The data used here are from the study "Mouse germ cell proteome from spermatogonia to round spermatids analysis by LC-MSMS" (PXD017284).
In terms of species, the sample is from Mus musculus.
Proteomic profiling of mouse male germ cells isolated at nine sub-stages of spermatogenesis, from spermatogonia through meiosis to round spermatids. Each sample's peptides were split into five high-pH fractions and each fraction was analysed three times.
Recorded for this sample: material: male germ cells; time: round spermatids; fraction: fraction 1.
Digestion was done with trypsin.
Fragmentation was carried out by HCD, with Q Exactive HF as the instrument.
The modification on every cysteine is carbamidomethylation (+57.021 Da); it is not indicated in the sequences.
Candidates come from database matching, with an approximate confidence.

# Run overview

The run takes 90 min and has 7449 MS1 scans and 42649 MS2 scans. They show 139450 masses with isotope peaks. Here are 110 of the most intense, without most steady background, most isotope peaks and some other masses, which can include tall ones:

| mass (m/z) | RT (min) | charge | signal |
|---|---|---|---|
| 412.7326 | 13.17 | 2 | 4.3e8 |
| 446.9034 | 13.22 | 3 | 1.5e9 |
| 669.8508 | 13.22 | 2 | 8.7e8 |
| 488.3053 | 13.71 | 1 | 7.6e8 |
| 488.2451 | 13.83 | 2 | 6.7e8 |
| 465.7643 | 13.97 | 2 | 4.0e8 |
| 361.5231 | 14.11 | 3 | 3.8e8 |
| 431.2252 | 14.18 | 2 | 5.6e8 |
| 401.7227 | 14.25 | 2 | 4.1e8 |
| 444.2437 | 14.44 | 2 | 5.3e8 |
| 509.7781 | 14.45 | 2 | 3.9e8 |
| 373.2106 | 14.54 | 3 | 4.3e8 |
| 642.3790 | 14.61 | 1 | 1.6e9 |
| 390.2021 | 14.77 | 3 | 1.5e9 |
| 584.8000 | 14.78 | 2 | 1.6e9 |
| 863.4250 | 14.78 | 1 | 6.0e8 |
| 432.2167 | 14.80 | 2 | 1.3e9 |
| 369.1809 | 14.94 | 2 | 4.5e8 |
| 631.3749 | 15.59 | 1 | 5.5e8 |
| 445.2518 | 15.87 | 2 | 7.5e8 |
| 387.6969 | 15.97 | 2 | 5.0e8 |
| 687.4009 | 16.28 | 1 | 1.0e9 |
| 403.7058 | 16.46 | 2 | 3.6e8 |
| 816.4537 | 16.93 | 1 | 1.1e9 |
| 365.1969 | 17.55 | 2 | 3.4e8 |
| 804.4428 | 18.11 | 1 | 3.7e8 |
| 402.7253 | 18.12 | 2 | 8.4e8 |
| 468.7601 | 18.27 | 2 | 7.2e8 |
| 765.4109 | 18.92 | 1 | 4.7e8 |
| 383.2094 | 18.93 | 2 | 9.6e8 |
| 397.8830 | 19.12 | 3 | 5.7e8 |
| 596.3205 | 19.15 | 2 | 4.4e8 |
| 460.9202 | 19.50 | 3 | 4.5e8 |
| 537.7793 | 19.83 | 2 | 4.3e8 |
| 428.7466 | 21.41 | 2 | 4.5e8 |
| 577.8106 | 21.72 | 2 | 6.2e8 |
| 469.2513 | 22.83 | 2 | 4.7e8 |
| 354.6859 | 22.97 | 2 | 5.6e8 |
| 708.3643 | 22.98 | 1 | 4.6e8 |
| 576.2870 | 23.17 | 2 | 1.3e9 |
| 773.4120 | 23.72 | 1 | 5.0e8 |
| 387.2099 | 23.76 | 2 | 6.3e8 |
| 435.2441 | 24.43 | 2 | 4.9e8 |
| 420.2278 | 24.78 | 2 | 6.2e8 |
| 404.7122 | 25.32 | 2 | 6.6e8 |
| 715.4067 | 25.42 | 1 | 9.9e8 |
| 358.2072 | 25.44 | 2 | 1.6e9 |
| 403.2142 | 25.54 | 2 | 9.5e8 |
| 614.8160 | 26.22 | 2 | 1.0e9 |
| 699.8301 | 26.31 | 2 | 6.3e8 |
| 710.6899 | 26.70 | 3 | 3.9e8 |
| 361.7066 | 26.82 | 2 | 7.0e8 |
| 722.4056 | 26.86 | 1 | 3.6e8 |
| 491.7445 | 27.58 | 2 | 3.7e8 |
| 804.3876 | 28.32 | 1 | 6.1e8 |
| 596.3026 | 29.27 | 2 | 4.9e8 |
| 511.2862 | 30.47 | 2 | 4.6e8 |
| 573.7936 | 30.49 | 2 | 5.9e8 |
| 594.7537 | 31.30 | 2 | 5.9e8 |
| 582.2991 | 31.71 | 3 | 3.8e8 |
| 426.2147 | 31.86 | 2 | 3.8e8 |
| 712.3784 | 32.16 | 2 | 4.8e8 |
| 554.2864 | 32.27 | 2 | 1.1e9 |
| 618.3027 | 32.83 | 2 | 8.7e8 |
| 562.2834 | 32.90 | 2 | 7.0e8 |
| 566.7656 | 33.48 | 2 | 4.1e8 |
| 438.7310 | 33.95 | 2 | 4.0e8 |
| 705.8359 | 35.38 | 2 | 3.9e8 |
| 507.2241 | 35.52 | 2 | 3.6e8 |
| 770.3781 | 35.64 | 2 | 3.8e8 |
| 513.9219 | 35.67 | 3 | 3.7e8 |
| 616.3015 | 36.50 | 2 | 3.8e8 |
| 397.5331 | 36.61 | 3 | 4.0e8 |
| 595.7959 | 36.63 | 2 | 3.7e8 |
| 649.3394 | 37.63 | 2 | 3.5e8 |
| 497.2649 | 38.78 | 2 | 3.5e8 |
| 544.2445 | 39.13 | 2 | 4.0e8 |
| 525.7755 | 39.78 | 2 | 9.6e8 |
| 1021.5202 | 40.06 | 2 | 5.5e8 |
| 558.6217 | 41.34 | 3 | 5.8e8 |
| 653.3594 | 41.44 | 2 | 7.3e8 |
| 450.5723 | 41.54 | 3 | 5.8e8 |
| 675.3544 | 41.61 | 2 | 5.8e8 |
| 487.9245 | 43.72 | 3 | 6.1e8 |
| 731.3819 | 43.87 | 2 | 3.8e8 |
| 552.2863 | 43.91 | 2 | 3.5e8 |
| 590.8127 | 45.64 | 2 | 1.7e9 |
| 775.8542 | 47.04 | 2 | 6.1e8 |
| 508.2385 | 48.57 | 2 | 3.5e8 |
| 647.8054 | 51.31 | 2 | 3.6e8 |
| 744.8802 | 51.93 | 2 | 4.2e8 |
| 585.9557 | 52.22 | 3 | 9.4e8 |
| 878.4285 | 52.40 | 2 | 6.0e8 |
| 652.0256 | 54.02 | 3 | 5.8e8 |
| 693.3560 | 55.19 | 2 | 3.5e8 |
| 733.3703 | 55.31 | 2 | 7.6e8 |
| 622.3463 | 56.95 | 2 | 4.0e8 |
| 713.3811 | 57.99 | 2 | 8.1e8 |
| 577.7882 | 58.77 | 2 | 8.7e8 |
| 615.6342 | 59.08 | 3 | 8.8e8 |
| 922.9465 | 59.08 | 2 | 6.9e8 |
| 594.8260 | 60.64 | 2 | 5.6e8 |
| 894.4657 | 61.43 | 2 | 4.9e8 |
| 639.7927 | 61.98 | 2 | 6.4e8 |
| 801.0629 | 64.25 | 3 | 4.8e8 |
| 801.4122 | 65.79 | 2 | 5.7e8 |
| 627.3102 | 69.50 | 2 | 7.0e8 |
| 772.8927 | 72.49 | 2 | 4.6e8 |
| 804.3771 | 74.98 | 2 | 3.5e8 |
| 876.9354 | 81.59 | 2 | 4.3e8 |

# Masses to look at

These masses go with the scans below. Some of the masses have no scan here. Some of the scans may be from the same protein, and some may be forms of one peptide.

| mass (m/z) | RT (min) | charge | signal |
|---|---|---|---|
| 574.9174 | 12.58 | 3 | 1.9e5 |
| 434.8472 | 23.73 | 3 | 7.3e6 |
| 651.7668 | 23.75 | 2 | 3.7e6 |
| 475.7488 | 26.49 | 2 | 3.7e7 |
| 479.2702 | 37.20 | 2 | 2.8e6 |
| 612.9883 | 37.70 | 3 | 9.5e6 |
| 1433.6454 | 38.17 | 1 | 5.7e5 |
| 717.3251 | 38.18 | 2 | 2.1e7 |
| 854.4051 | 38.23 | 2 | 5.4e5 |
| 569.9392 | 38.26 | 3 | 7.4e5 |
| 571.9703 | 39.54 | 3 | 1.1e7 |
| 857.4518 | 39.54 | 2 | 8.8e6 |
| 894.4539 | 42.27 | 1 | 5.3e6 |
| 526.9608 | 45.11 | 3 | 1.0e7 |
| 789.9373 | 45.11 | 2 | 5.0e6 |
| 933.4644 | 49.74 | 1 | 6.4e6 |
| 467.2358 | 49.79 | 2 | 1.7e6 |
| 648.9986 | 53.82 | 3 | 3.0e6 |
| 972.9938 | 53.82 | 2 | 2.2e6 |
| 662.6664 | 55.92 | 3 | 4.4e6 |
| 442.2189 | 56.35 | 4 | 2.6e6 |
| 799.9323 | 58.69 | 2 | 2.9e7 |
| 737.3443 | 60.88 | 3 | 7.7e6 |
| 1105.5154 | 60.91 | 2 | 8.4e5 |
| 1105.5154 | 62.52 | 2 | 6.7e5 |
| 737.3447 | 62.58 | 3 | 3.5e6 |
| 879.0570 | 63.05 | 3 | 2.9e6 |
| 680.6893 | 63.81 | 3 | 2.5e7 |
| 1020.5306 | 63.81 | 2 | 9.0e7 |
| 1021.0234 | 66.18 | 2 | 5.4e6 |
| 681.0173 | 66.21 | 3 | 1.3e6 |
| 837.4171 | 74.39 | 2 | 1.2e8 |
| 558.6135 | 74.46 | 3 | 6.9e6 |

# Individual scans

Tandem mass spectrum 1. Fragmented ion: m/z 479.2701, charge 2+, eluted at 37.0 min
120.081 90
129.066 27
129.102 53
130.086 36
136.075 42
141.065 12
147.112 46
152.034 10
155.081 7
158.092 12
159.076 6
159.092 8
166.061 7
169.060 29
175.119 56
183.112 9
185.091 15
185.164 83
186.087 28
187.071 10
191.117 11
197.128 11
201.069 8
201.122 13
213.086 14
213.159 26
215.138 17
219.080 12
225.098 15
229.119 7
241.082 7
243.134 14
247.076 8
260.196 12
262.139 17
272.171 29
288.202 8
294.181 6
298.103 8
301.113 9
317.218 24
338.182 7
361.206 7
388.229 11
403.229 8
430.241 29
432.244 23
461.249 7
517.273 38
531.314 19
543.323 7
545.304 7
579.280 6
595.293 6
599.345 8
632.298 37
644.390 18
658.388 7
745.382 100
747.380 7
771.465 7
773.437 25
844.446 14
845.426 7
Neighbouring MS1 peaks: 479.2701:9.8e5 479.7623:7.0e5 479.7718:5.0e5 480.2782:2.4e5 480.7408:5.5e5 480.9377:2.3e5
Explained peaks: 175.119 (y1), 388.229 (y3), 517.273 (y4), 632.298 (y5), 745.382 (y6), 844.446 (y7), 213.159 (b2), 158.092 (y1-17), 185.164 (a2)
Peptide call: LVLDENVR [firm, 99%]

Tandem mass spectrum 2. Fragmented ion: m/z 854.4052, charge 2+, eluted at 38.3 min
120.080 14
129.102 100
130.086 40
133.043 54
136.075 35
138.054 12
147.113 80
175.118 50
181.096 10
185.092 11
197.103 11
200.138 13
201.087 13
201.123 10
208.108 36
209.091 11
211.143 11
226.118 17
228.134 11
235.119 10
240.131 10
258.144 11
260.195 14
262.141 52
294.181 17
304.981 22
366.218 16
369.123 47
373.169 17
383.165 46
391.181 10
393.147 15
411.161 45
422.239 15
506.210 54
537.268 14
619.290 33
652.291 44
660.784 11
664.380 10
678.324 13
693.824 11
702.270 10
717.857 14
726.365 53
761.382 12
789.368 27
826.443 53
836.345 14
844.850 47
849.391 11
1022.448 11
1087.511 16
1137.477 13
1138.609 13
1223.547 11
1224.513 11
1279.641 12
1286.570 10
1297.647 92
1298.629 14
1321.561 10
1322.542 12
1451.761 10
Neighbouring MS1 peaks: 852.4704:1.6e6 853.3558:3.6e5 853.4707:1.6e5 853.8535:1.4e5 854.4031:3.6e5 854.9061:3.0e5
Explained peaks: 147.113 (y1), 294.181 (y2), 422.239 (y4), 537.268 (y5), 652.291 (y6), 1087.511 (y10), 1297.647 (y12), 717.857 (y13^2), 761.382 (y14^2), 411.161 (b4), 678.324 (b7), 1286.570 (b12), 129.102 (y1-18), 130.086 (y1-17), 1279.641 (y12-18), 393.147 (b4-18), 383.165 (a4), 120.080 (imm F)
Peptide call: DASHPLGLQHN[Deamidated]DGAFK [firm, 99%]

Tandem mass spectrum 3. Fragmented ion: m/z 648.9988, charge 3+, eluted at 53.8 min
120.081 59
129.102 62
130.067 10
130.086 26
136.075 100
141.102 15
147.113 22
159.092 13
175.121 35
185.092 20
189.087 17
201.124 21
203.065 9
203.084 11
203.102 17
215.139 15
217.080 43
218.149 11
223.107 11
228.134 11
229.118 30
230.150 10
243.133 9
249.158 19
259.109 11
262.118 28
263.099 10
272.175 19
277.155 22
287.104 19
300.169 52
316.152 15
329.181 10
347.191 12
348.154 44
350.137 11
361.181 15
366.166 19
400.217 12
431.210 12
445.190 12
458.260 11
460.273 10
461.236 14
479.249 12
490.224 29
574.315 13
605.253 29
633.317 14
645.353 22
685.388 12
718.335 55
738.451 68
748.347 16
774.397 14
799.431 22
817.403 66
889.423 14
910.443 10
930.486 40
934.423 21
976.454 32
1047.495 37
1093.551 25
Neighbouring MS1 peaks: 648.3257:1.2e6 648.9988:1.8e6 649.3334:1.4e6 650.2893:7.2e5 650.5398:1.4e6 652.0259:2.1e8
Explained peaks: 147.113 (y1), 218.149 (y2), 347.191 (y3), 460.273 (y4), 574.315 (y5), 645.353 (y6), 774.397 (y7), 889.423 (y8), 976.454 (y9), 1047.495 (y10), 230.150 (b2), 458.260 (b4), 685.388 (b6), 799.431 (b7), 400.217 (b7^2), 129.102 (y1-18), 130.086 (y1-17), 201.124 (y2-17), 329.181 (y3-18)
Peptide call: TKDLLNNVASDEANLEAK [firm, 99%]

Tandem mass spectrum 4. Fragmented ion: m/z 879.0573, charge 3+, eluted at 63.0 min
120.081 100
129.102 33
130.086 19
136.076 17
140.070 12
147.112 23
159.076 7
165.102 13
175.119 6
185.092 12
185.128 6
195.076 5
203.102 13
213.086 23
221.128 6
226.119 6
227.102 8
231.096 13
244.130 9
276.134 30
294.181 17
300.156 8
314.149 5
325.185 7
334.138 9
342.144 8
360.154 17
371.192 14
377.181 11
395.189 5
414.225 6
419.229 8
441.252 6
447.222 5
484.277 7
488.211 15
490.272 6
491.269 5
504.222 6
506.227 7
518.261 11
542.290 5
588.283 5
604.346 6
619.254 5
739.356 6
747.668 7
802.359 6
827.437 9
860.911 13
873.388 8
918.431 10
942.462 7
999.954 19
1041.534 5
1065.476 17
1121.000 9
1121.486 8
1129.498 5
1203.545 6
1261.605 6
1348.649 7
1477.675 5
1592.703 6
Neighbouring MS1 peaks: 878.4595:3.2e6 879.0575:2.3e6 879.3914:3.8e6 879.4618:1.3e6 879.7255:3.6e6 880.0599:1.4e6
Explained peaks: 147.112 (y1), 294.181 (y2), 441.252 (y3), 221.128 (y3^2), 542.290 (y4), 827.437 (y6), 414.225 (y6^2), 942.462 (y7), 1041.534 (y8), 1261.605 (y10), 1348.649 (y11), 1477.675 (y12), 739.356 (y12^2), 1592.703 (y13), 860.911 (y14^2), 918.431 (y15^2), 999.954 (y16^2), 1065.476 (y17^2), 1129.498 (y18^2), 802.359 (y19^3), 231.096 (b2), 506.227 (b4), 129.102 (y1-18), 130.086 (y1-17), 1121.000 (y18-17^2), 213.086 (b2-18), 360.154 (b3-18), 488.211 (b4-18), 619.254 (b5-18), 203.102 (a2), 873.388 (prec-17^3), 244.130 (internal DK), 276.134 (internal FQ), 377.181 (internal TFQ), 120.081 (imm F), 136.076 (imm Y)
Peptide call: ETFQMYDKDESGYVDRETFFK [firm, 99%]

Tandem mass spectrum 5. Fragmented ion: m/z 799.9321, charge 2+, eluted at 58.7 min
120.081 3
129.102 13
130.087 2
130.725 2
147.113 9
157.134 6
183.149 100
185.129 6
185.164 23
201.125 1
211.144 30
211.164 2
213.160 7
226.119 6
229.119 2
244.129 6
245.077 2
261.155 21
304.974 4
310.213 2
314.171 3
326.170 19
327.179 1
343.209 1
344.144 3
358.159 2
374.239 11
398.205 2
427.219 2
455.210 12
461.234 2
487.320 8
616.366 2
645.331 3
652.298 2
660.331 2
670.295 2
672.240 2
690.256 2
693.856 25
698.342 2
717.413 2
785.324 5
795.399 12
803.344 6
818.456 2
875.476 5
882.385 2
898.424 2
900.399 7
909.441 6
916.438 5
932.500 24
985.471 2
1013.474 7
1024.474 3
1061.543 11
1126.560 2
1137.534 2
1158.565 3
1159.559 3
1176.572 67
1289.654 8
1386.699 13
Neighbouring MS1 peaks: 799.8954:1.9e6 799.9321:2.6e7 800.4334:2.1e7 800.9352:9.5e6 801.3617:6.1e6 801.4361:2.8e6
Explained peaks: 147.113 (y1), 261.155 (y2), 374.239 (y3), 487.320 (y4), 616.366 (y5), 717.413 (y6), 818.456 (y7), 875.476 (y8), 932.500 (y9), 1061.543 (y10), 1176.572 (y11), 1289.654 (y12), 645.331 (y12^2), 1386.699 (y13), 693.856 (y13^2), 213.160 (b2), 310.213 (b3), 129.102 (y1-18), 130.087 (y1-17), 244.129 (y2-17), 1158.565 (y11-18), 185.164 (a2), 183.149 (internal PI-28), 201.125 (internal IN[Deamidated]-28), 211.144 (internal PI), 229.119 (internal IN[Deamidated]), 245.077 (internal N[Deamidated]E), 326.170 (internal PIN[Deamidated]), 358.159 (internal IN[Deamidated]E), 455.210 (internal PIN[Deamidated]E), 1159.559 (y11-18 M+1)
Peptide call: LVPIN[Deamidated]EGGTTELLNK [firm, 99%]

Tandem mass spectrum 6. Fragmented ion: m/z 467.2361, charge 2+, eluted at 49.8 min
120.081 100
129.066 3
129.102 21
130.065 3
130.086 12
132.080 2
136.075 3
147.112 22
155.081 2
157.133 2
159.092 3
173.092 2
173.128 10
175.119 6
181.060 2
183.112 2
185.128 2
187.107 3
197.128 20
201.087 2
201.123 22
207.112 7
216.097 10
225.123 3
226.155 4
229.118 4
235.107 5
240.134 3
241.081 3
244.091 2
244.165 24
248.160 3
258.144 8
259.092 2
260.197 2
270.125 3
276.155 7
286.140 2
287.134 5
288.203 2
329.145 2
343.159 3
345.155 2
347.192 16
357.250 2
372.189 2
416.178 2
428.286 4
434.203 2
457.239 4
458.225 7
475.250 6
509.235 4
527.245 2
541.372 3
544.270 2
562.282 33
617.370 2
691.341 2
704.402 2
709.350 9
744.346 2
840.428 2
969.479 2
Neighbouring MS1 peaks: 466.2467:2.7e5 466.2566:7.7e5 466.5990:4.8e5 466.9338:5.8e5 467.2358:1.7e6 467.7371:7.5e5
Explained peaks: 147.112 (y1), 276.155 (y2), 347.192 (y3), 475.250 (y4), 562.282 (y5), 709.350 (y6), 225.123 (b2), 372.189 (b3), 129.102 (y1-18), 130.086 (y1-17), 258.144 (y2-18), 457.239 (y4-18), 544.270 (y5-18), 691.341 (y6-18), 207.112 (b2-18), 197.128 (a2), 173.092 (internal AE-28), 201.087 (internal AE), 216.097 (internal SQ), 235.107 (internal FS), 287.134 (internal SQA), 329.145 (internal QAE), 416.178 (internal SQAE), 434.203 (internal FSQA), 120.081 (imm F)
Peptide call: [Gln->pyro-Glu]-QLFSQAEK [firm, 99%]

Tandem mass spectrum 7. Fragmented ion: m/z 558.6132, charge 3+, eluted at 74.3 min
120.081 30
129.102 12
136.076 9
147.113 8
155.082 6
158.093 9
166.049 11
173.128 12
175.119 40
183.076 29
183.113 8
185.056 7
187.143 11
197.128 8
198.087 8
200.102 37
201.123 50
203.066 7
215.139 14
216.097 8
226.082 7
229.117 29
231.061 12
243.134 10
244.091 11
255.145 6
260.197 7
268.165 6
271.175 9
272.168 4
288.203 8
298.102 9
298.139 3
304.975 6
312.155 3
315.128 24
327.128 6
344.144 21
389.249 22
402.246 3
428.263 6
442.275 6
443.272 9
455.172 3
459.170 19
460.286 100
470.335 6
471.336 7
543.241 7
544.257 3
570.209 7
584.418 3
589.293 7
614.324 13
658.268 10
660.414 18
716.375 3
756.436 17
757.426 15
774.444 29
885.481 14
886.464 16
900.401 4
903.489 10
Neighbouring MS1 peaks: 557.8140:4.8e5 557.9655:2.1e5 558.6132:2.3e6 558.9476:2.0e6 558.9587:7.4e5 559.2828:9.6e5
Explained peaks: 175.119 (y1), 288.203 (y2), 389.249 (y3), 460.286 (y4), 774.444 (y7), 903.489 (y8), 200.102 (b2), 315.128 (b3), 543.241 (b5), 658.268 (b6), 900.401 (b8), 158.093 (y1-17), 271.175 (y2-17), 442.275 (y4-18), 756.436 (y7-18), 757.426 (y7-17), 885.481 (y8-18), 886.464 (y8-17), 183.076 (b2-17), 298.102 (b3-17), 173.128 (internal TV-28), 183.113 (internal TV-18), 187.143 (internal TL-28), 197.128 (internal TL-18), 198.087 (internal NT-18), 201.123 (internal TV), 203.066 (internal DD-28), 215.139 (internal TL), 216.097 (internal NT), 229.117 (internal DL), 231.061 (internal DD), 243.134 (internal LE), 244.091 (internal QD), 344.144 (internal DLD), 459.170 (internal DLDD)
Peptide call: AQDLDDLENTVATLR [firm, 99%]

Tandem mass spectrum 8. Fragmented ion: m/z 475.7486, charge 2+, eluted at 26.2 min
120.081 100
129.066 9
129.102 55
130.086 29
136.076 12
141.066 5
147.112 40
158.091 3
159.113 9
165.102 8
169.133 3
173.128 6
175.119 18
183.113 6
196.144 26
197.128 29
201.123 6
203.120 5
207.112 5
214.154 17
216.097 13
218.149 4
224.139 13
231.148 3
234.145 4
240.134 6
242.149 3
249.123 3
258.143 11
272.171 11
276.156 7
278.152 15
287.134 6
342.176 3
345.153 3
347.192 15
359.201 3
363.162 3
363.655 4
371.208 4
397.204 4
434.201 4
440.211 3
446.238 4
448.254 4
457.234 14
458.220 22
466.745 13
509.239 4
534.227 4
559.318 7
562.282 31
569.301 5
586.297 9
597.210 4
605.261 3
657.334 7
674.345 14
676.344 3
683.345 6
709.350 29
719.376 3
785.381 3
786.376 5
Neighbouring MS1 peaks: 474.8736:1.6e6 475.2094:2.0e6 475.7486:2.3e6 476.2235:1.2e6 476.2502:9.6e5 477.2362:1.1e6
Against scan 6, the neutral mass is about 17.02 Da heavier. Recurring here: scan 6's y1, y2, y3, y5 and y6. Shifted by that mass: scan 6's b2 to 242.149.
Explained peaks: 147.112 (y1), 276.156 (y2), 347.192 (y3), 562.282 (y5), 709.350 (y6), 242.149 (b2), 129.102 (y1-18), 130.086 (y1-17), 258.143 (y2-18), 458.220 (y4-17), 224.139 (b2-18), 371.208 (b3-18), 586.297 (b5-18), 657.334 (b6-18), 786.376 (b7-18), 214.154 (a2), 466.745 (prec-18^2), 216.097 (internal SQ), 287.134 (internal SQA), 434.201 (internal FSQA), 120.081 (imm F)
Peptide call: QLFSQAEK [firm, 98%]

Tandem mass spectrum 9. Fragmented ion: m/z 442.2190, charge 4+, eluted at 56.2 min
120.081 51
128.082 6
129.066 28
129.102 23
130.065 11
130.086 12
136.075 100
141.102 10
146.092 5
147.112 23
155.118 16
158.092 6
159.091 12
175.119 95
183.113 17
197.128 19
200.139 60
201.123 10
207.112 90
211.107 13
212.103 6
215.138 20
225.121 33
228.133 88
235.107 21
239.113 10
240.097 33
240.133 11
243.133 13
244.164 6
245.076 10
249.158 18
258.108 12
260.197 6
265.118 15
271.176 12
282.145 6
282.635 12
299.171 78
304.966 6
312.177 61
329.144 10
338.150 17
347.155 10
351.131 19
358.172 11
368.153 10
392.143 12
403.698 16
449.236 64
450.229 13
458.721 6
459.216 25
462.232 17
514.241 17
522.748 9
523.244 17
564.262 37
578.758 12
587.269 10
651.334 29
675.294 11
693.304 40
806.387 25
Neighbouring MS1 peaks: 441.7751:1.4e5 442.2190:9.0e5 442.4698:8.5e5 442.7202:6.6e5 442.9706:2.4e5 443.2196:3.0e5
Explained peaks: 175.119 (y1), 312.177 (y2), 449.236 (y3), 225.121 (y3^2), 564.262 (y4), 282.635 (y4^2), 693.304 (y5), 347.155 (y5^2), 806.387 (y6), 403.698 (y6^2), 228.133 (b2), 299.171 (b3), 462.232 (b4), 158.092 (y1-17), 675.294 (y5-18), 338.150 (y5-18^2), 458.721 (y7-18^2), 459.216 (y7-17^2), 522.748 (y8-18^2), 523.244 (y8-17^2), 587.269 (y9-18^2), 211.107 (b2-17), 282.145 (b3-17), 200.139 (a2), 271.176 (a3), 207.112 (internal AY-28), 215.138 (internal LE-28), 235.107 (internal AY), 240.097 (internal EQ-18), 243.133 (internal LE), 245.076 (internal ED), 258.108 (internal EQ), 136.075 (imm Y)
Peptide call: NLAYLEQQLEDHHR [firm, 99%]

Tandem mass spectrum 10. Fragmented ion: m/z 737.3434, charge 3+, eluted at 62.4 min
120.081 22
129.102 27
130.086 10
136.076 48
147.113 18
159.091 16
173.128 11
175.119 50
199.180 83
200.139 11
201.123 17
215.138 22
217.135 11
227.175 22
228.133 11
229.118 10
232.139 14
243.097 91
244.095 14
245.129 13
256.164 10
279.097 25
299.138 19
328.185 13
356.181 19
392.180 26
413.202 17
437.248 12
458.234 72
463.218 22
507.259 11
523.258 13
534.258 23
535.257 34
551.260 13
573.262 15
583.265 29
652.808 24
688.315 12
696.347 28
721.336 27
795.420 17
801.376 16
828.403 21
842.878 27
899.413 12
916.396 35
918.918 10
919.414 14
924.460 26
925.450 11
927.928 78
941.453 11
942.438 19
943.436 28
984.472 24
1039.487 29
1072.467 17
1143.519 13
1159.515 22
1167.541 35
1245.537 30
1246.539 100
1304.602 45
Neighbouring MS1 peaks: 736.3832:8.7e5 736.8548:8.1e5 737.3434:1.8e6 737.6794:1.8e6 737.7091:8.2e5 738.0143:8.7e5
Explained peaks: 175.119 (y1), 583.265 (y4), 696.347 (y5), 795.420 (y6), 924.460 (y7), 1039.487 (y8), 1167.541 (y9), 1304.602 (y10), 652.808 (y10^2), 721.336 (y11^2), 842.878 (y13^2), 899.413 (y14^2), 927.928 (y15^2), 984.472 (y16^2), 243.097 (b2), 356.181 (b3), 413.202 (b4), 918.918 (y15-18^2), 919.414 (y15-17^2), 328.185 (a3), 200.139 (internal LN-28), 201.123 (internal EV-28), 228.133 (internal LN), 229.118 (internal EV), 244.095 (internal NE), 136.076 (imm Y)
Peptide call: [Acetyl]-AELGLNEHHQDEVINYMR [firm, 99%]
Another precursor seems to contribute: LAQQTVATGVVNIDEVDPEGR/3 at m/z 737.71, with 232.139 (y2), 458.234 (y4), 573.262 (y5), 801.376 (y7), 916.396 (y8), 1143.519 (y10)

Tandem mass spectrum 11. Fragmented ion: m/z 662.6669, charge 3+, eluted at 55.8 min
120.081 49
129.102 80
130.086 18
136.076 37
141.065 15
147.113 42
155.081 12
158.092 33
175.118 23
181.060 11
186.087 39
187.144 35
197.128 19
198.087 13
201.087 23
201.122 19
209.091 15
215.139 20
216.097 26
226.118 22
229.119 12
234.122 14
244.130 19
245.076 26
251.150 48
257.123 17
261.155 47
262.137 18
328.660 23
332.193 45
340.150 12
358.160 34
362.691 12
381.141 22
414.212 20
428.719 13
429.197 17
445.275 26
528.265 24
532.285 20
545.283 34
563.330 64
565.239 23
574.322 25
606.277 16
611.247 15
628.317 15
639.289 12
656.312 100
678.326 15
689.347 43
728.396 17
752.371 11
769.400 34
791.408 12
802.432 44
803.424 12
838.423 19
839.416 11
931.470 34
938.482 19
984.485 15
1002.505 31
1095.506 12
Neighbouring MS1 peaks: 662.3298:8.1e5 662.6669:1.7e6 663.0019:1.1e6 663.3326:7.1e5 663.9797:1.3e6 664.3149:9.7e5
Explained peaks: 147.113 (y1), 261.155 (y2), 332.193 (y3), 445.275 (y4), 574.322 (y5), 689.347 (y6), 802.432 (y7), 931.470 (y8), 1002.505 (y9), 251.150 (b2), 414.212 (b3), 656.312 (b5), 328.660 (b5^2), 769.400 (b6), 428.719 (b7^2), 984.485 (b8), 129.102 (y1-18), 130.086 (y1-17), 244.130 (y2-17), 639.289 (b5-17), 752.371 (b6-17), 838.423 (b7-18), 839.416 (b7-17), 628.317 (a5), 158.092 (internal AN-28), 186.087 (internal AN), 198.087 (internal SQ-18), 201.087 (internal AE), 201.122 (internal LS), 216.097 (internal SQ), 229.119 (internal LD), 245.076 (internal DE), 340.150 (internal ELD-18), 358.160 (internal ELD), 429.197 (internal AELD), 136.076 (imm Y)
Peptide call: LHYNQLSQAELDELANK [firm, 99%]

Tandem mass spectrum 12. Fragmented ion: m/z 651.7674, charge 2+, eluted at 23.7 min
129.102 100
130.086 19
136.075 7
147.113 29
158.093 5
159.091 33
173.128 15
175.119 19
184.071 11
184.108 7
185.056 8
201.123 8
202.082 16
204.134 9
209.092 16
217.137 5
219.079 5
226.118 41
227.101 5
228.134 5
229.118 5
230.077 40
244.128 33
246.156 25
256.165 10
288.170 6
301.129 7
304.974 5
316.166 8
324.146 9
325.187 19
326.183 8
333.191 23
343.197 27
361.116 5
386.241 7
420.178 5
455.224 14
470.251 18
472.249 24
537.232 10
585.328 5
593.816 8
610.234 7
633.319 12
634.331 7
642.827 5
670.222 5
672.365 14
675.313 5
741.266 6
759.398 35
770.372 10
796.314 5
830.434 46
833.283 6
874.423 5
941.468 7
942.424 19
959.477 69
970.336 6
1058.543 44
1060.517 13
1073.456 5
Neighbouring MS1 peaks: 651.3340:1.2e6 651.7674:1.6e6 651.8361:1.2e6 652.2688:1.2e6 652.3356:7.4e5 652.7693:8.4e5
Explained peaks: 147.113 (y1), 333.191 (y2), 470.251 (y3), 633.319 (y4), 770.372 (y5), 942.424 (y7), 1073.456 (y8), 537.232 (y8^2), 230.077 (b2), 361.116 (b3), 670.222 (b6), 833.283 (b7), 970.336 (b8), 129.102 (y1-18), 130.086 (y1-17), 316.166 (y2-17), 202.082 (a2), 136.075 (imm Y), 159.091 (imm W)
Peptide call: NDMGDHYHWK [firm, 99%]

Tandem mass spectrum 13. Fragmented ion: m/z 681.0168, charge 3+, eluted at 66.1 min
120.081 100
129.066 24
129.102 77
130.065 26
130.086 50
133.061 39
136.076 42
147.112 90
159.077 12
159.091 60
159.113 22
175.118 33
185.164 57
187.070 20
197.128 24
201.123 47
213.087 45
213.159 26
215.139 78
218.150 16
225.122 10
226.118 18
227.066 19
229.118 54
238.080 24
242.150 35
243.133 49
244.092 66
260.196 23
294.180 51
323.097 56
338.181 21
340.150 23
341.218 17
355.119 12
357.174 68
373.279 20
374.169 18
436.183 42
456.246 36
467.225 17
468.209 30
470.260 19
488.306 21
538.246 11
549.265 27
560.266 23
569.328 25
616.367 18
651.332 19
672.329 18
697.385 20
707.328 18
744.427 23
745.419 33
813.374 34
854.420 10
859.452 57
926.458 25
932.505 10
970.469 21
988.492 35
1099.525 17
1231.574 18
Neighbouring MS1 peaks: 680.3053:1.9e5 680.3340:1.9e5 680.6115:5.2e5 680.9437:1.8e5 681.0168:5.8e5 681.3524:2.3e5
Explained peaks: 147.112 (y1), 260.196 (y2), 373.279 (y3), 488.306 (y4), 616.367 (y5), 744.427 (y6), 859.452 (y7), 988.492 (y8), 1231.574 (y10), 213.159 (b2), 341.218 (b3), 456.246 (b4), 569.328 (b5), 697.385 (b6), 129.102 (y1-18), 130.086 (y1-17), 1099.525 (y9-17), 185.164 (a2), 357.174 (internal LQD), 470.260 (internal LQDL)
Peptide call: VLQDLQLDQEN[Deamidated]QQDLLK [firm, 98%]

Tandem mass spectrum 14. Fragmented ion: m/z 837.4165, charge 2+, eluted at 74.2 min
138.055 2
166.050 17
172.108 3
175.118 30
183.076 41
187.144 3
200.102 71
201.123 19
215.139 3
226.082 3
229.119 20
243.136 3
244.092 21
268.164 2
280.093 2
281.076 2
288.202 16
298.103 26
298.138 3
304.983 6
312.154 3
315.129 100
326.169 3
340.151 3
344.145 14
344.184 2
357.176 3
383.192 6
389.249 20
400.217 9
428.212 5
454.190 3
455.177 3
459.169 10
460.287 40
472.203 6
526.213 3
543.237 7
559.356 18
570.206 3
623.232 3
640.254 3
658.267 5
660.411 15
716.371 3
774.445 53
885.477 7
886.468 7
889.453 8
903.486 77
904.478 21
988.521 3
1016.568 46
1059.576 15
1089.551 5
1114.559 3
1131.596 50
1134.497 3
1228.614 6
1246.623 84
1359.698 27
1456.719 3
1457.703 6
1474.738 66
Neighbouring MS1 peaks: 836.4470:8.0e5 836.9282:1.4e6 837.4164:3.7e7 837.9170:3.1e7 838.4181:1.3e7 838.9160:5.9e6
Same neutral mass as scan 7, at another charge and at about the same time. Recurring here: scan 7's b5, b6, y1, y2, y3, y4, y7 and y8.
Explained peaks: 175.118 (y1), 288.202 (y2), 389.249 (y3), 460.287 (y4), 559.356 (y5), 774.445 (y7), 903.486 (y8), 1016.568 (y9), 1131.596 (y10), 1246.623 (y11), 1359.698 (y12), 1474.738 (y13), 200.102 (b2), 315.129 (b3), 428.212 (b4), 543.237 (b5), 658.267 (b6), 885.477 (y8-18), 886.468 (y8-17), 1228.614 (y11-18), 1456.719 (y13-18), 1457.703 (y13-17), 183.076 (b2-17), 298.103 (b3-17), 526.213 (b5-17), 640.254 (b6-18), 172.108 (a2), 400.217 (a4), 187.144 (internal TL-28), 201.123 (internal TV), 215.139 (internal TL), 229.119 (internal DL), 243.136 (internal LE), 244.092 (internal QD), 344.145 (internal DLD), 357.176 (internal QDL), 459.169 (internal DLDD), 472.203 (internal QDLD)
Peptide call: AQDLDDLENTVATLR [firm, 99%]

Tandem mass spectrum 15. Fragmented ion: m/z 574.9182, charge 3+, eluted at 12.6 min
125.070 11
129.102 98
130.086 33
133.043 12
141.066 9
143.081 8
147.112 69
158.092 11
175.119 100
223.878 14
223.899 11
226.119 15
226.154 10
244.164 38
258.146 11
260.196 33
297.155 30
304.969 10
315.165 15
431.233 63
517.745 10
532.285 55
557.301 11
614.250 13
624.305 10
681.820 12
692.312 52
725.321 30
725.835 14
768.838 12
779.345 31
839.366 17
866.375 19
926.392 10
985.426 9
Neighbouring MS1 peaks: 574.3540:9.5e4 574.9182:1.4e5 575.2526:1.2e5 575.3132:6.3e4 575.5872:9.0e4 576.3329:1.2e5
Explained peaks: 175.119 (y1), 431.233 (y4), 532.285 (y5), 692.312 (y6), 779.345 (y7), 866.375 (y8), 624.305 (y11^2), 681.820 (y12^2), 725.321 (y13^2), 768.838 (y14^2), 158.092 (y1-17), 614.250 (b6-18), 839.366 (b8-18), 926.392 (b9-18), 226.119 (internal PQ), 133.043 (imm C(cam))
Peptide call: EGSSDRPQSSCTGQAR [firm, 99%]

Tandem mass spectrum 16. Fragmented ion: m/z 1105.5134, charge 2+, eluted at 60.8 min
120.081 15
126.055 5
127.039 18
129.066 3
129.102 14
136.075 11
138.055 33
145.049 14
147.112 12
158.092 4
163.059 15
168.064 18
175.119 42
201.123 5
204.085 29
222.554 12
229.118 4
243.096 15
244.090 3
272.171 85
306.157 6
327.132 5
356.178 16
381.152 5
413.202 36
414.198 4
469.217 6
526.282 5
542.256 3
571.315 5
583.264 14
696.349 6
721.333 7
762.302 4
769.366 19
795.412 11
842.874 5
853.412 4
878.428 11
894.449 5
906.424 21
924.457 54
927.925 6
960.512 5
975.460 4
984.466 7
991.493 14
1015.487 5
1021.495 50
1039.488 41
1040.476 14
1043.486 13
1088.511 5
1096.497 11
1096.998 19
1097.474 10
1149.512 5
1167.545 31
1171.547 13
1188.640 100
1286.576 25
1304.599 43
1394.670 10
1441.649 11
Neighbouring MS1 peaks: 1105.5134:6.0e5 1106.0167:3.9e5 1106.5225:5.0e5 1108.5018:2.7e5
The same neutral mass as scan 10, in a different charge state, but 2 min earlier. Recurring here: scan 10's y7, y8, y9, y10, y11^2, y13^2, y15^2 and y16^2.
Explained peaks: 175.119 (y1), 306.157 (y2), 469.217 (y3), 583.264 (y4), 696.349 (y5), 795.412 (y6), 924.457 (y7), 1039.488 (y8), 1167.545 (y9), 1304.599 (y10), 1441.649 (y11), 721.333 (y11^2), 842.874 (y13^2), 927.925 (y15^2), 984.466 (y16^2), 243.096 (b2), 356.178 (b3), 413.202 (b4), 526.282 (b5), 769.366 (b7), 906.424 (b8), 1043.486 (b9), 1171.547 (b10), 1286.576 (b11), 158.092 (y1-17), 975.460 (y16-18^2), 1040.476 (y17-17^2), 878.428 (a8), 1015.487 (a9), 1096.497 (prec-18^2), 1096.998 (prec-17^2), 201.123 (internal EV-28), 229.118 (internal EV), 244.090 (internal NE), 381.152 (internal NEH), 414.198 (internal GLNE), 136.075 (imm Y)
Peptide call: [Acetyl]-AELGLNEHHQDEVINYMR [firm, 99%]

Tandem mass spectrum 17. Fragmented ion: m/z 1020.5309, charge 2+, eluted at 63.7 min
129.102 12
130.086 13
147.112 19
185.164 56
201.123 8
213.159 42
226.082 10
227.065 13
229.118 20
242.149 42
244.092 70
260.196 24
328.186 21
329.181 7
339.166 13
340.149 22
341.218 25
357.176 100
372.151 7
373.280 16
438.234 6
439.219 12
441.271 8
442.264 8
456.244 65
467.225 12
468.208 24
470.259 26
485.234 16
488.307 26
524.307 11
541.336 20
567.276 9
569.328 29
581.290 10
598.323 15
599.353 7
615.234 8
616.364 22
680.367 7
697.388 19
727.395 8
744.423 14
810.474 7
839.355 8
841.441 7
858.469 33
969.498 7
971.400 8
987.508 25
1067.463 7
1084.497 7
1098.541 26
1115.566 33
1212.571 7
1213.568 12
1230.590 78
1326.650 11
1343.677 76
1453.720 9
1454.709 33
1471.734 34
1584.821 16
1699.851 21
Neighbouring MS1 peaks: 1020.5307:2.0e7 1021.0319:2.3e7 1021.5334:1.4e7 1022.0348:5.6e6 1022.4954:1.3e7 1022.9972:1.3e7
Relative to scan 13, the neutral mass is about 0.98 Da lighter. Recurring here: scan 13's b5, b6, y1, y2, y3, y4, y5 and y6. Shifted by that mass: scan 13's y7 to 858.469, y8 to 987.508, y10 to 1230.590.
Explained peaks: 147.112 (y1), 260.196 (y2), 373.280 (y3), 488.307 (y4), 616.364 (y5), 744.423 (y6), 858.469 (y7), 987.508 (y8), 1115.566 (y9), 1230.590 (y10), 1343.677 (y11), 1471.734 (y12), 1584.821 (y13), 1699.851 (y14), 213.159 (b2), 341.218 (b3), 456.244 (b4), 569.328 (b5), 697.388 (b6), 810.474 (b7), 129.102 (y1-18), 130.086 (y1-17), 727.395 (y6-17), 841.441 (y7-17), 969.498 (y8-18), 1098.541 (y9-17), 1213.568 (y10-17), 1326.650 (y11-17), 1453.720 (y12-18), 1454.709 (y12-17), 438.234 (b4-18), 439.219 (b4-17), 185.164 (a2), 541.336 (a5), 201.123 (internal DL-28), 229.118 (internal DL), 242.149 (internal LQ), 244.092 (internal QD), 357.176 (internal LQD), 372.151 (internal QEN), 470.259 (internal LQDL), 485.234 (internal QDLQ)
Peptide call: VLQDLQLDQENQQDLLK [firm, 99%]

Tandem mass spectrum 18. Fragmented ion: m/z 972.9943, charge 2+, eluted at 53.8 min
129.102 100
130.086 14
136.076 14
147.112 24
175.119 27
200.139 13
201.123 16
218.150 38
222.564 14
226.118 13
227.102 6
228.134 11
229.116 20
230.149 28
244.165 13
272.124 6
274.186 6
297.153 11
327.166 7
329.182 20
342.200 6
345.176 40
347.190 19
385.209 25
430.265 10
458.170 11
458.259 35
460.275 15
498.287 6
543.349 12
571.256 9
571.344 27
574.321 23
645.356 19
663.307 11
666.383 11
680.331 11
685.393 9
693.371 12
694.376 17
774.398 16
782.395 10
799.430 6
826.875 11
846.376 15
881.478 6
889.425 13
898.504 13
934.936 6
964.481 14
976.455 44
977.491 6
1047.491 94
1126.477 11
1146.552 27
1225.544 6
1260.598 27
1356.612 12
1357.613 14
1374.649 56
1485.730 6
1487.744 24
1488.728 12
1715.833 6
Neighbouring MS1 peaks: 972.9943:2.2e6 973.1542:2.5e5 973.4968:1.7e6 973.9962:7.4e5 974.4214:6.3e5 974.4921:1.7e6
Same neutral mass as scan 3, in a different charge state and at about the same time. Recurring here: scan 3's y3, y4, y5, y6, y7, y8, y9 and y10.
Explained peaks: 147.112 (y1), 218.150 (y2), 347.190 (y3), 460.275 (y4), 574.321 (y5), 645.356 (y6), 774.398 (y7), 889.425 (y8), 976.455 (y9), 1047.491 (y10), 1146.552 (y11), 1260.598 (y12), 1374.649 (y13), 1487.744 (y14), 1715.833 (y16), 230.149 (b2), 345.176 (b3), 458.259 (b4), 571.344 (b5), 685.393 (b6), 799.430 (b7), 898.504 (b8), 1485.730 (b14), 129.102 (y1-18), 130.086 (y1-17), 200.139 (y2-18), 201.123 (y2-17), 329.182 (y3-18), 1357.613 (y13-17), 327.166 (b3-18), 782.395 (b7-17), 881.478 (b8-17), 430.265 (a4), 543.349 (a5), 964.481 (prec-17^2), 228.134 (internal LN), 229.116 (internal DL), 342.200 (internal DLL)
Peptide call: TKDLLNNVASDEANLEAK [firm, 99%]

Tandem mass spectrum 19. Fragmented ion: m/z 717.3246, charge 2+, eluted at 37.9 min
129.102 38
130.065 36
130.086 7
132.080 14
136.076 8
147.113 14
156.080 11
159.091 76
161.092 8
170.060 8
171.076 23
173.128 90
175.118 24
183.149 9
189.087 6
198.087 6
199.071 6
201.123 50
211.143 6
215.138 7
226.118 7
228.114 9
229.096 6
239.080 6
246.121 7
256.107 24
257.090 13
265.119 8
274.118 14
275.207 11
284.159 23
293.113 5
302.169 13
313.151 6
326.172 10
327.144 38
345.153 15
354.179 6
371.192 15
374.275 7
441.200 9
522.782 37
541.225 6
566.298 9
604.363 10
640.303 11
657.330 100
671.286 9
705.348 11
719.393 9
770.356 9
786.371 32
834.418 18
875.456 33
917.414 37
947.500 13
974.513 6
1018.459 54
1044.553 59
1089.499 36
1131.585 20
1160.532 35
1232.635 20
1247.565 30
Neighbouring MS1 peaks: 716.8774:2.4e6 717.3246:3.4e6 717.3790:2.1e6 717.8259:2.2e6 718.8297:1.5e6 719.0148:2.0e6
Explained peaks: 175.118 (y1), 657.330 (y5), 786.371 (y6), 917.414 (y7), 1018.459 (y8), 1089.499 (y9), 1160.532 (y10), 1247.565 (y11), 274.118 (b2), 345.153 (b3), 640.303 (y5-17), 256.107 (b2-18), 327.144 (b3-18), 246.121 (a2), 226.118 (internal PQ), 354.179 (internal PQQ), 159.091 (imm W)
Peptide call: WSAATMEPQQER [firm, 99%]
Another precursor seems to contribute: SLTSPLDDTEVKK/2 at m/z 716.88, with 147.113 (y1), 201.123 (b2), 275.207 (y2), 302.169 (b3), 374.275 (y3), 604.363 (y5), 719.393 (y6), 834.418 (y7), 947.500 (y8), 1044.553 (y9), 1131.585 (y10), 1232.635 (y11)

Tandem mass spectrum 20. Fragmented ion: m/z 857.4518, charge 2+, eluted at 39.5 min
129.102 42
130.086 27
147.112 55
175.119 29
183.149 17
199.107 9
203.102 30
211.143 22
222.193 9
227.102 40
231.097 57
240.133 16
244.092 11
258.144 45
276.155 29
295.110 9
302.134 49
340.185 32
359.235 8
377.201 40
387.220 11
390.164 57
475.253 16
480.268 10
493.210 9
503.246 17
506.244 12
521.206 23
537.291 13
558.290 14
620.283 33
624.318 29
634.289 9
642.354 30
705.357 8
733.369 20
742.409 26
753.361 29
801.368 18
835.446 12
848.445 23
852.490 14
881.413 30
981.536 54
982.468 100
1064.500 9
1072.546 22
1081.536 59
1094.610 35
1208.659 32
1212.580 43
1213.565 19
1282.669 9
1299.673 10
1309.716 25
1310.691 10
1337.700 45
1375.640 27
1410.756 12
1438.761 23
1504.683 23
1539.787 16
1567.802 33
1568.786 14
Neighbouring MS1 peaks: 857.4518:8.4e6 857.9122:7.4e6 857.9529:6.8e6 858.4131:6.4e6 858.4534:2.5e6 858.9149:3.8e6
Explained peaks: 147.112 (y1), 276.155 (y2), 377.201 (y3), 506.244 (y4), 620.283 (y5), 733.369 (y6), 1072.546 (y9), 1299.673 (y11), 742.409 (y13^2), 231.097 (b2), 302.134 (b3), 642.354 (b6), 852.490 (b8), 981.536 (b9), 1094.610 (b10), 1208.659 (b11), 1337.700 (b12), 1438.761 (b13), 1567.802 (b14), 129.102 (y1-18), 130.086 (y1-17), 258.144 (y2-18), 1282.669 (y11-17), 203.102 (a2), 1410.756 (a13), 1539.787 (a14), 848.445 (prec-18^2), 244.092 (internal NE)
Peptide call: TEAIARPLEINETEK [firm, 99%]
Another precursor seems to contribute: LPEYMVTQESGPAHR/2 at m/z 857.91, with 175.119 (y1), 211.143 (b2), 340.185 (b3), 480.268 (y4), 503.246 (b4), 537.291 (y5), 624.318 (y6), 634.289 (b5), 753.361 (y7), 881.413 (y8), 982.468 (y9), 1081.536 (y10), 1212.580 (y11), 1375.640 (y12), 1504.683 (y13)

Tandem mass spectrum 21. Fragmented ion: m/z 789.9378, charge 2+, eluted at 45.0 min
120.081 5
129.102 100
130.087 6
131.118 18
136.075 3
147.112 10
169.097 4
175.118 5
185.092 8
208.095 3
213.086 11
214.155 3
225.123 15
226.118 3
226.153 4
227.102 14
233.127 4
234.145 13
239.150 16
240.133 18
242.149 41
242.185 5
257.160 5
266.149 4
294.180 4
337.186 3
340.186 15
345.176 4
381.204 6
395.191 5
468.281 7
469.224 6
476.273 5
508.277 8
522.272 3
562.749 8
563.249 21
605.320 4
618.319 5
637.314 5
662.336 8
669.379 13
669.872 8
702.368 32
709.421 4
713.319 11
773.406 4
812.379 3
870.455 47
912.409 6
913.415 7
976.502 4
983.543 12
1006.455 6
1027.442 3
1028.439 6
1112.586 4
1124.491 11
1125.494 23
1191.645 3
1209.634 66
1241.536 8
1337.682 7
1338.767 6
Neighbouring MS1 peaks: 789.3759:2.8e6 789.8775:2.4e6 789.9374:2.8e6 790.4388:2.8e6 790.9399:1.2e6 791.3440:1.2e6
Explained peaks: 147.112 (y1), 234.145 (y2), 476.273 (y4), 605.320 (y5), 702.368 (y6), 773.406 (y7), 870.455 (y8), 983.543 (y9), 1112.586 (y10), 1209.634 (y11), 669.379 (y12^2), 242.149 (b2), 709.421 (b6), 129.102 (y1-18), 130.087 (y1-17), 345.176 (y3-18), 1191.645 (y11-18), 225.123 (b2-17), 214.155 (a2), 266.149 (internal PAP), 340.186 (internal PEL), 395.191 (internal PAPE), 468.281 (internal KPEL), 508.277 (internal PELPA)
Peptide call: IQKPELPAPELESK [firm, 99%]

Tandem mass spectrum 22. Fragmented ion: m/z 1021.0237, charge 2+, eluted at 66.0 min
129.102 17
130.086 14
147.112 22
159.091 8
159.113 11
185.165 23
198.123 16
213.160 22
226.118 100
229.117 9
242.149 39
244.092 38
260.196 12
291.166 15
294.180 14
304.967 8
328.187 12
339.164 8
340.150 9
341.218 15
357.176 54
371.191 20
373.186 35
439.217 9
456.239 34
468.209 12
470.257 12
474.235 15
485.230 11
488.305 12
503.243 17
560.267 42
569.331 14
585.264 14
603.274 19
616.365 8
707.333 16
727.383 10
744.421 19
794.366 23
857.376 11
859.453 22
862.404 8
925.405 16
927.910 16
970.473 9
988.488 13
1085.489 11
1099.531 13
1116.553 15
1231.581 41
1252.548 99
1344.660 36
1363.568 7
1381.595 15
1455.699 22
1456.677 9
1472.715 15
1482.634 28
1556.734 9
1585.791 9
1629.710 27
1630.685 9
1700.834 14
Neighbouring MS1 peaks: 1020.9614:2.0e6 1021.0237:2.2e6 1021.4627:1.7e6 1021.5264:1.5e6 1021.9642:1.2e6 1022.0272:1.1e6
The same neutral mass as scan 13, in a different charge state and at about the same time. Recurring here: that scan's y1, y2, y4, y5, y6, y7, y8 and y10.
Explained peaks: 147.112 (y1), 260.196 (y2), 488.305 (y4), 616.365 (y5), 744.421 (y6), 859.453 (y7), 988.488 (y8), 1116.553 (y9), 1231.581 (y10), 1344.660 (y11), 1472.715 (y12), 1585.791 (y13), 1700.834 (y14), 213.160 (b2), 341.218 (b3), 456.239 (b4), 569.331 (b5), 129.102 (y1-18), 130.086 (y1-17), 970.473 (y8-18), 1099.531 (y9-17), 1455.699 (y12-17), 439.217 (b4-17), 185.165 (a2), 357.176 (internal LQD), 470.257 (internal LQDL)
Peptide call: VLQDLQLDQEN[Deamidated]QQDLLK [firm, 99%]

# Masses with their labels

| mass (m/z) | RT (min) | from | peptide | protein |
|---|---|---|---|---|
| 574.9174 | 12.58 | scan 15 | EGSSDRPQSSCTGQAR | Dpy19l2 |
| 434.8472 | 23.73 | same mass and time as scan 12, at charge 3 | NDMGDHYHWK | Efhc1 |
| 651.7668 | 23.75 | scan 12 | NDMGDHYHWK | Efhc1 |
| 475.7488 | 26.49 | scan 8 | QLFSQAEK | Lztfl1 |
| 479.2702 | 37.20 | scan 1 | LVLDENVR | Ptpmt1 |
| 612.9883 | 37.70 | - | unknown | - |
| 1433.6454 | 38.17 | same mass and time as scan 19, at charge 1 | WSAATMEPQQER | Dpy19l2 |
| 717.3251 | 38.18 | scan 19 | WSAATMEPQQER | Dpy19l2 |
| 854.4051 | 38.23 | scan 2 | DASHPLGLQHN[Deamidated]DGAFK | Tdrd3 |
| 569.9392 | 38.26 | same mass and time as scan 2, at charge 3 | DASHPLGLQHN[Deamidated]DGAFK | Tdrd3 |
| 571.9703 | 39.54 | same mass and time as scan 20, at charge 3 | TEAIARPLEINETEK | Cluap1 |
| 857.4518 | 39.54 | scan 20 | TEAIARPLEINETEK | Cluap1 |
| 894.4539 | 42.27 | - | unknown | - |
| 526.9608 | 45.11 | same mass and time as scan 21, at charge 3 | IQKPELPAPELESK | Efhc1 |
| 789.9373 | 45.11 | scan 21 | IQKPELPAPELESK | Efhc1 |
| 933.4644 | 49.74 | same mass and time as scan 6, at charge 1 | [Gln->pyro-Glu]-QLFSQAEK | Lztfl1 |
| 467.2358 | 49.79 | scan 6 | [Gln->pyro-Glu]-QLFSQAEK | Lztfl1 |
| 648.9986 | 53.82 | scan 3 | TKDLLNNVASDEANLEAK | Cluap1 |
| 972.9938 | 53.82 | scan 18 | TKDLLNNVASDEANLEAK | Cluap1 |
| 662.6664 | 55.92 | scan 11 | LHYNQLSQAELDELANK | Efhc1 |
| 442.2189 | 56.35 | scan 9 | NLAYLEQQLEDHHR | Cluap1 |
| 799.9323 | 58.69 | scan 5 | LVPIN[Deamidated]EGGTTELLNK | Lztfl1 |
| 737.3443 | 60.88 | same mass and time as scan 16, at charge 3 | [Acetyl]-AELGLNEHHQDEVINYMR | Lztfl1 (or a close relative) |
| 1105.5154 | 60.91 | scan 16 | [Acetyl]-AELGLNEHHQDEVINYMR | Lztfl1 (or a close relative) |
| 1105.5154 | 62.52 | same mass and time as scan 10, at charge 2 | [Acetyl]-AELGLNEHHQDEVINYMR | Lztfl1 (or a close relative) |
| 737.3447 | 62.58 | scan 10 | [Acetyl]-AELGLNEHHQDEVINYMR | Lztfl1 (or a close relative) |
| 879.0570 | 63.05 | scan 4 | ETFQMYDKDESGYVDRETFFK | Efhc1 |
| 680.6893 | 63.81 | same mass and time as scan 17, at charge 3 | VLQDLQLDQENQQDLLK | Lztfl1 |
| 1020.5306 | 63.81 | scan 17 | VLQDLQLDQENQQDLLK | Lztfl1 |
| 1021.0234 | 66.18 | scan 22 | VLQDLQLDQEN[Deamidated]QQDLLK | Lztfl1 |
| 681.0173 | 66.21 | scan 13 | VLQDLQLDQEN[Deamidated]QQDLLK | Lztfl1 |
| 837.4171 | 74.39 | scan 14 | AQDLDDLENTVATLR | Lztfl1 |
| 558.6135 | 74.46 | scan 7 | AQDLDDLENTVATLR | Lztfl1 |

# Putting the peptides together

- Scans 3, 9, 18 and 20: 3 peptides of Clusterin-associated protein 1 (Cluap1, Q8R3P7). These scans cover residues 169-183, 199-216 and 265-278 of its 413 residues.
- Scans 4, 11, 12 and 21: 4 peptides of EF-hand domain-containing protein 1 (Efhc1, Q9D9T8). These scans cover residues 52-68, 157-166, 535-548 and 589-609 of its 648 residues.
- Scans 5, 6, 7, 8, 10, 13, 14, 16, 17 and 22: 5 peptides of Leucine zipper transcription factor-like protein 1 (Lztfl1, Q9JHQ5). These scans cover residues 2-19, 86-93, 138-152 and 188-219 of its 299 residues. 1 of the peptides could also come from a close relative.
- Scans 15 and 19: 2 peptides of Probable C-mannosyltransferase DPY19L2 (Dpy19l2, P0CW70). These scans cover residues 11-26 and 29-40 of its 773 residues.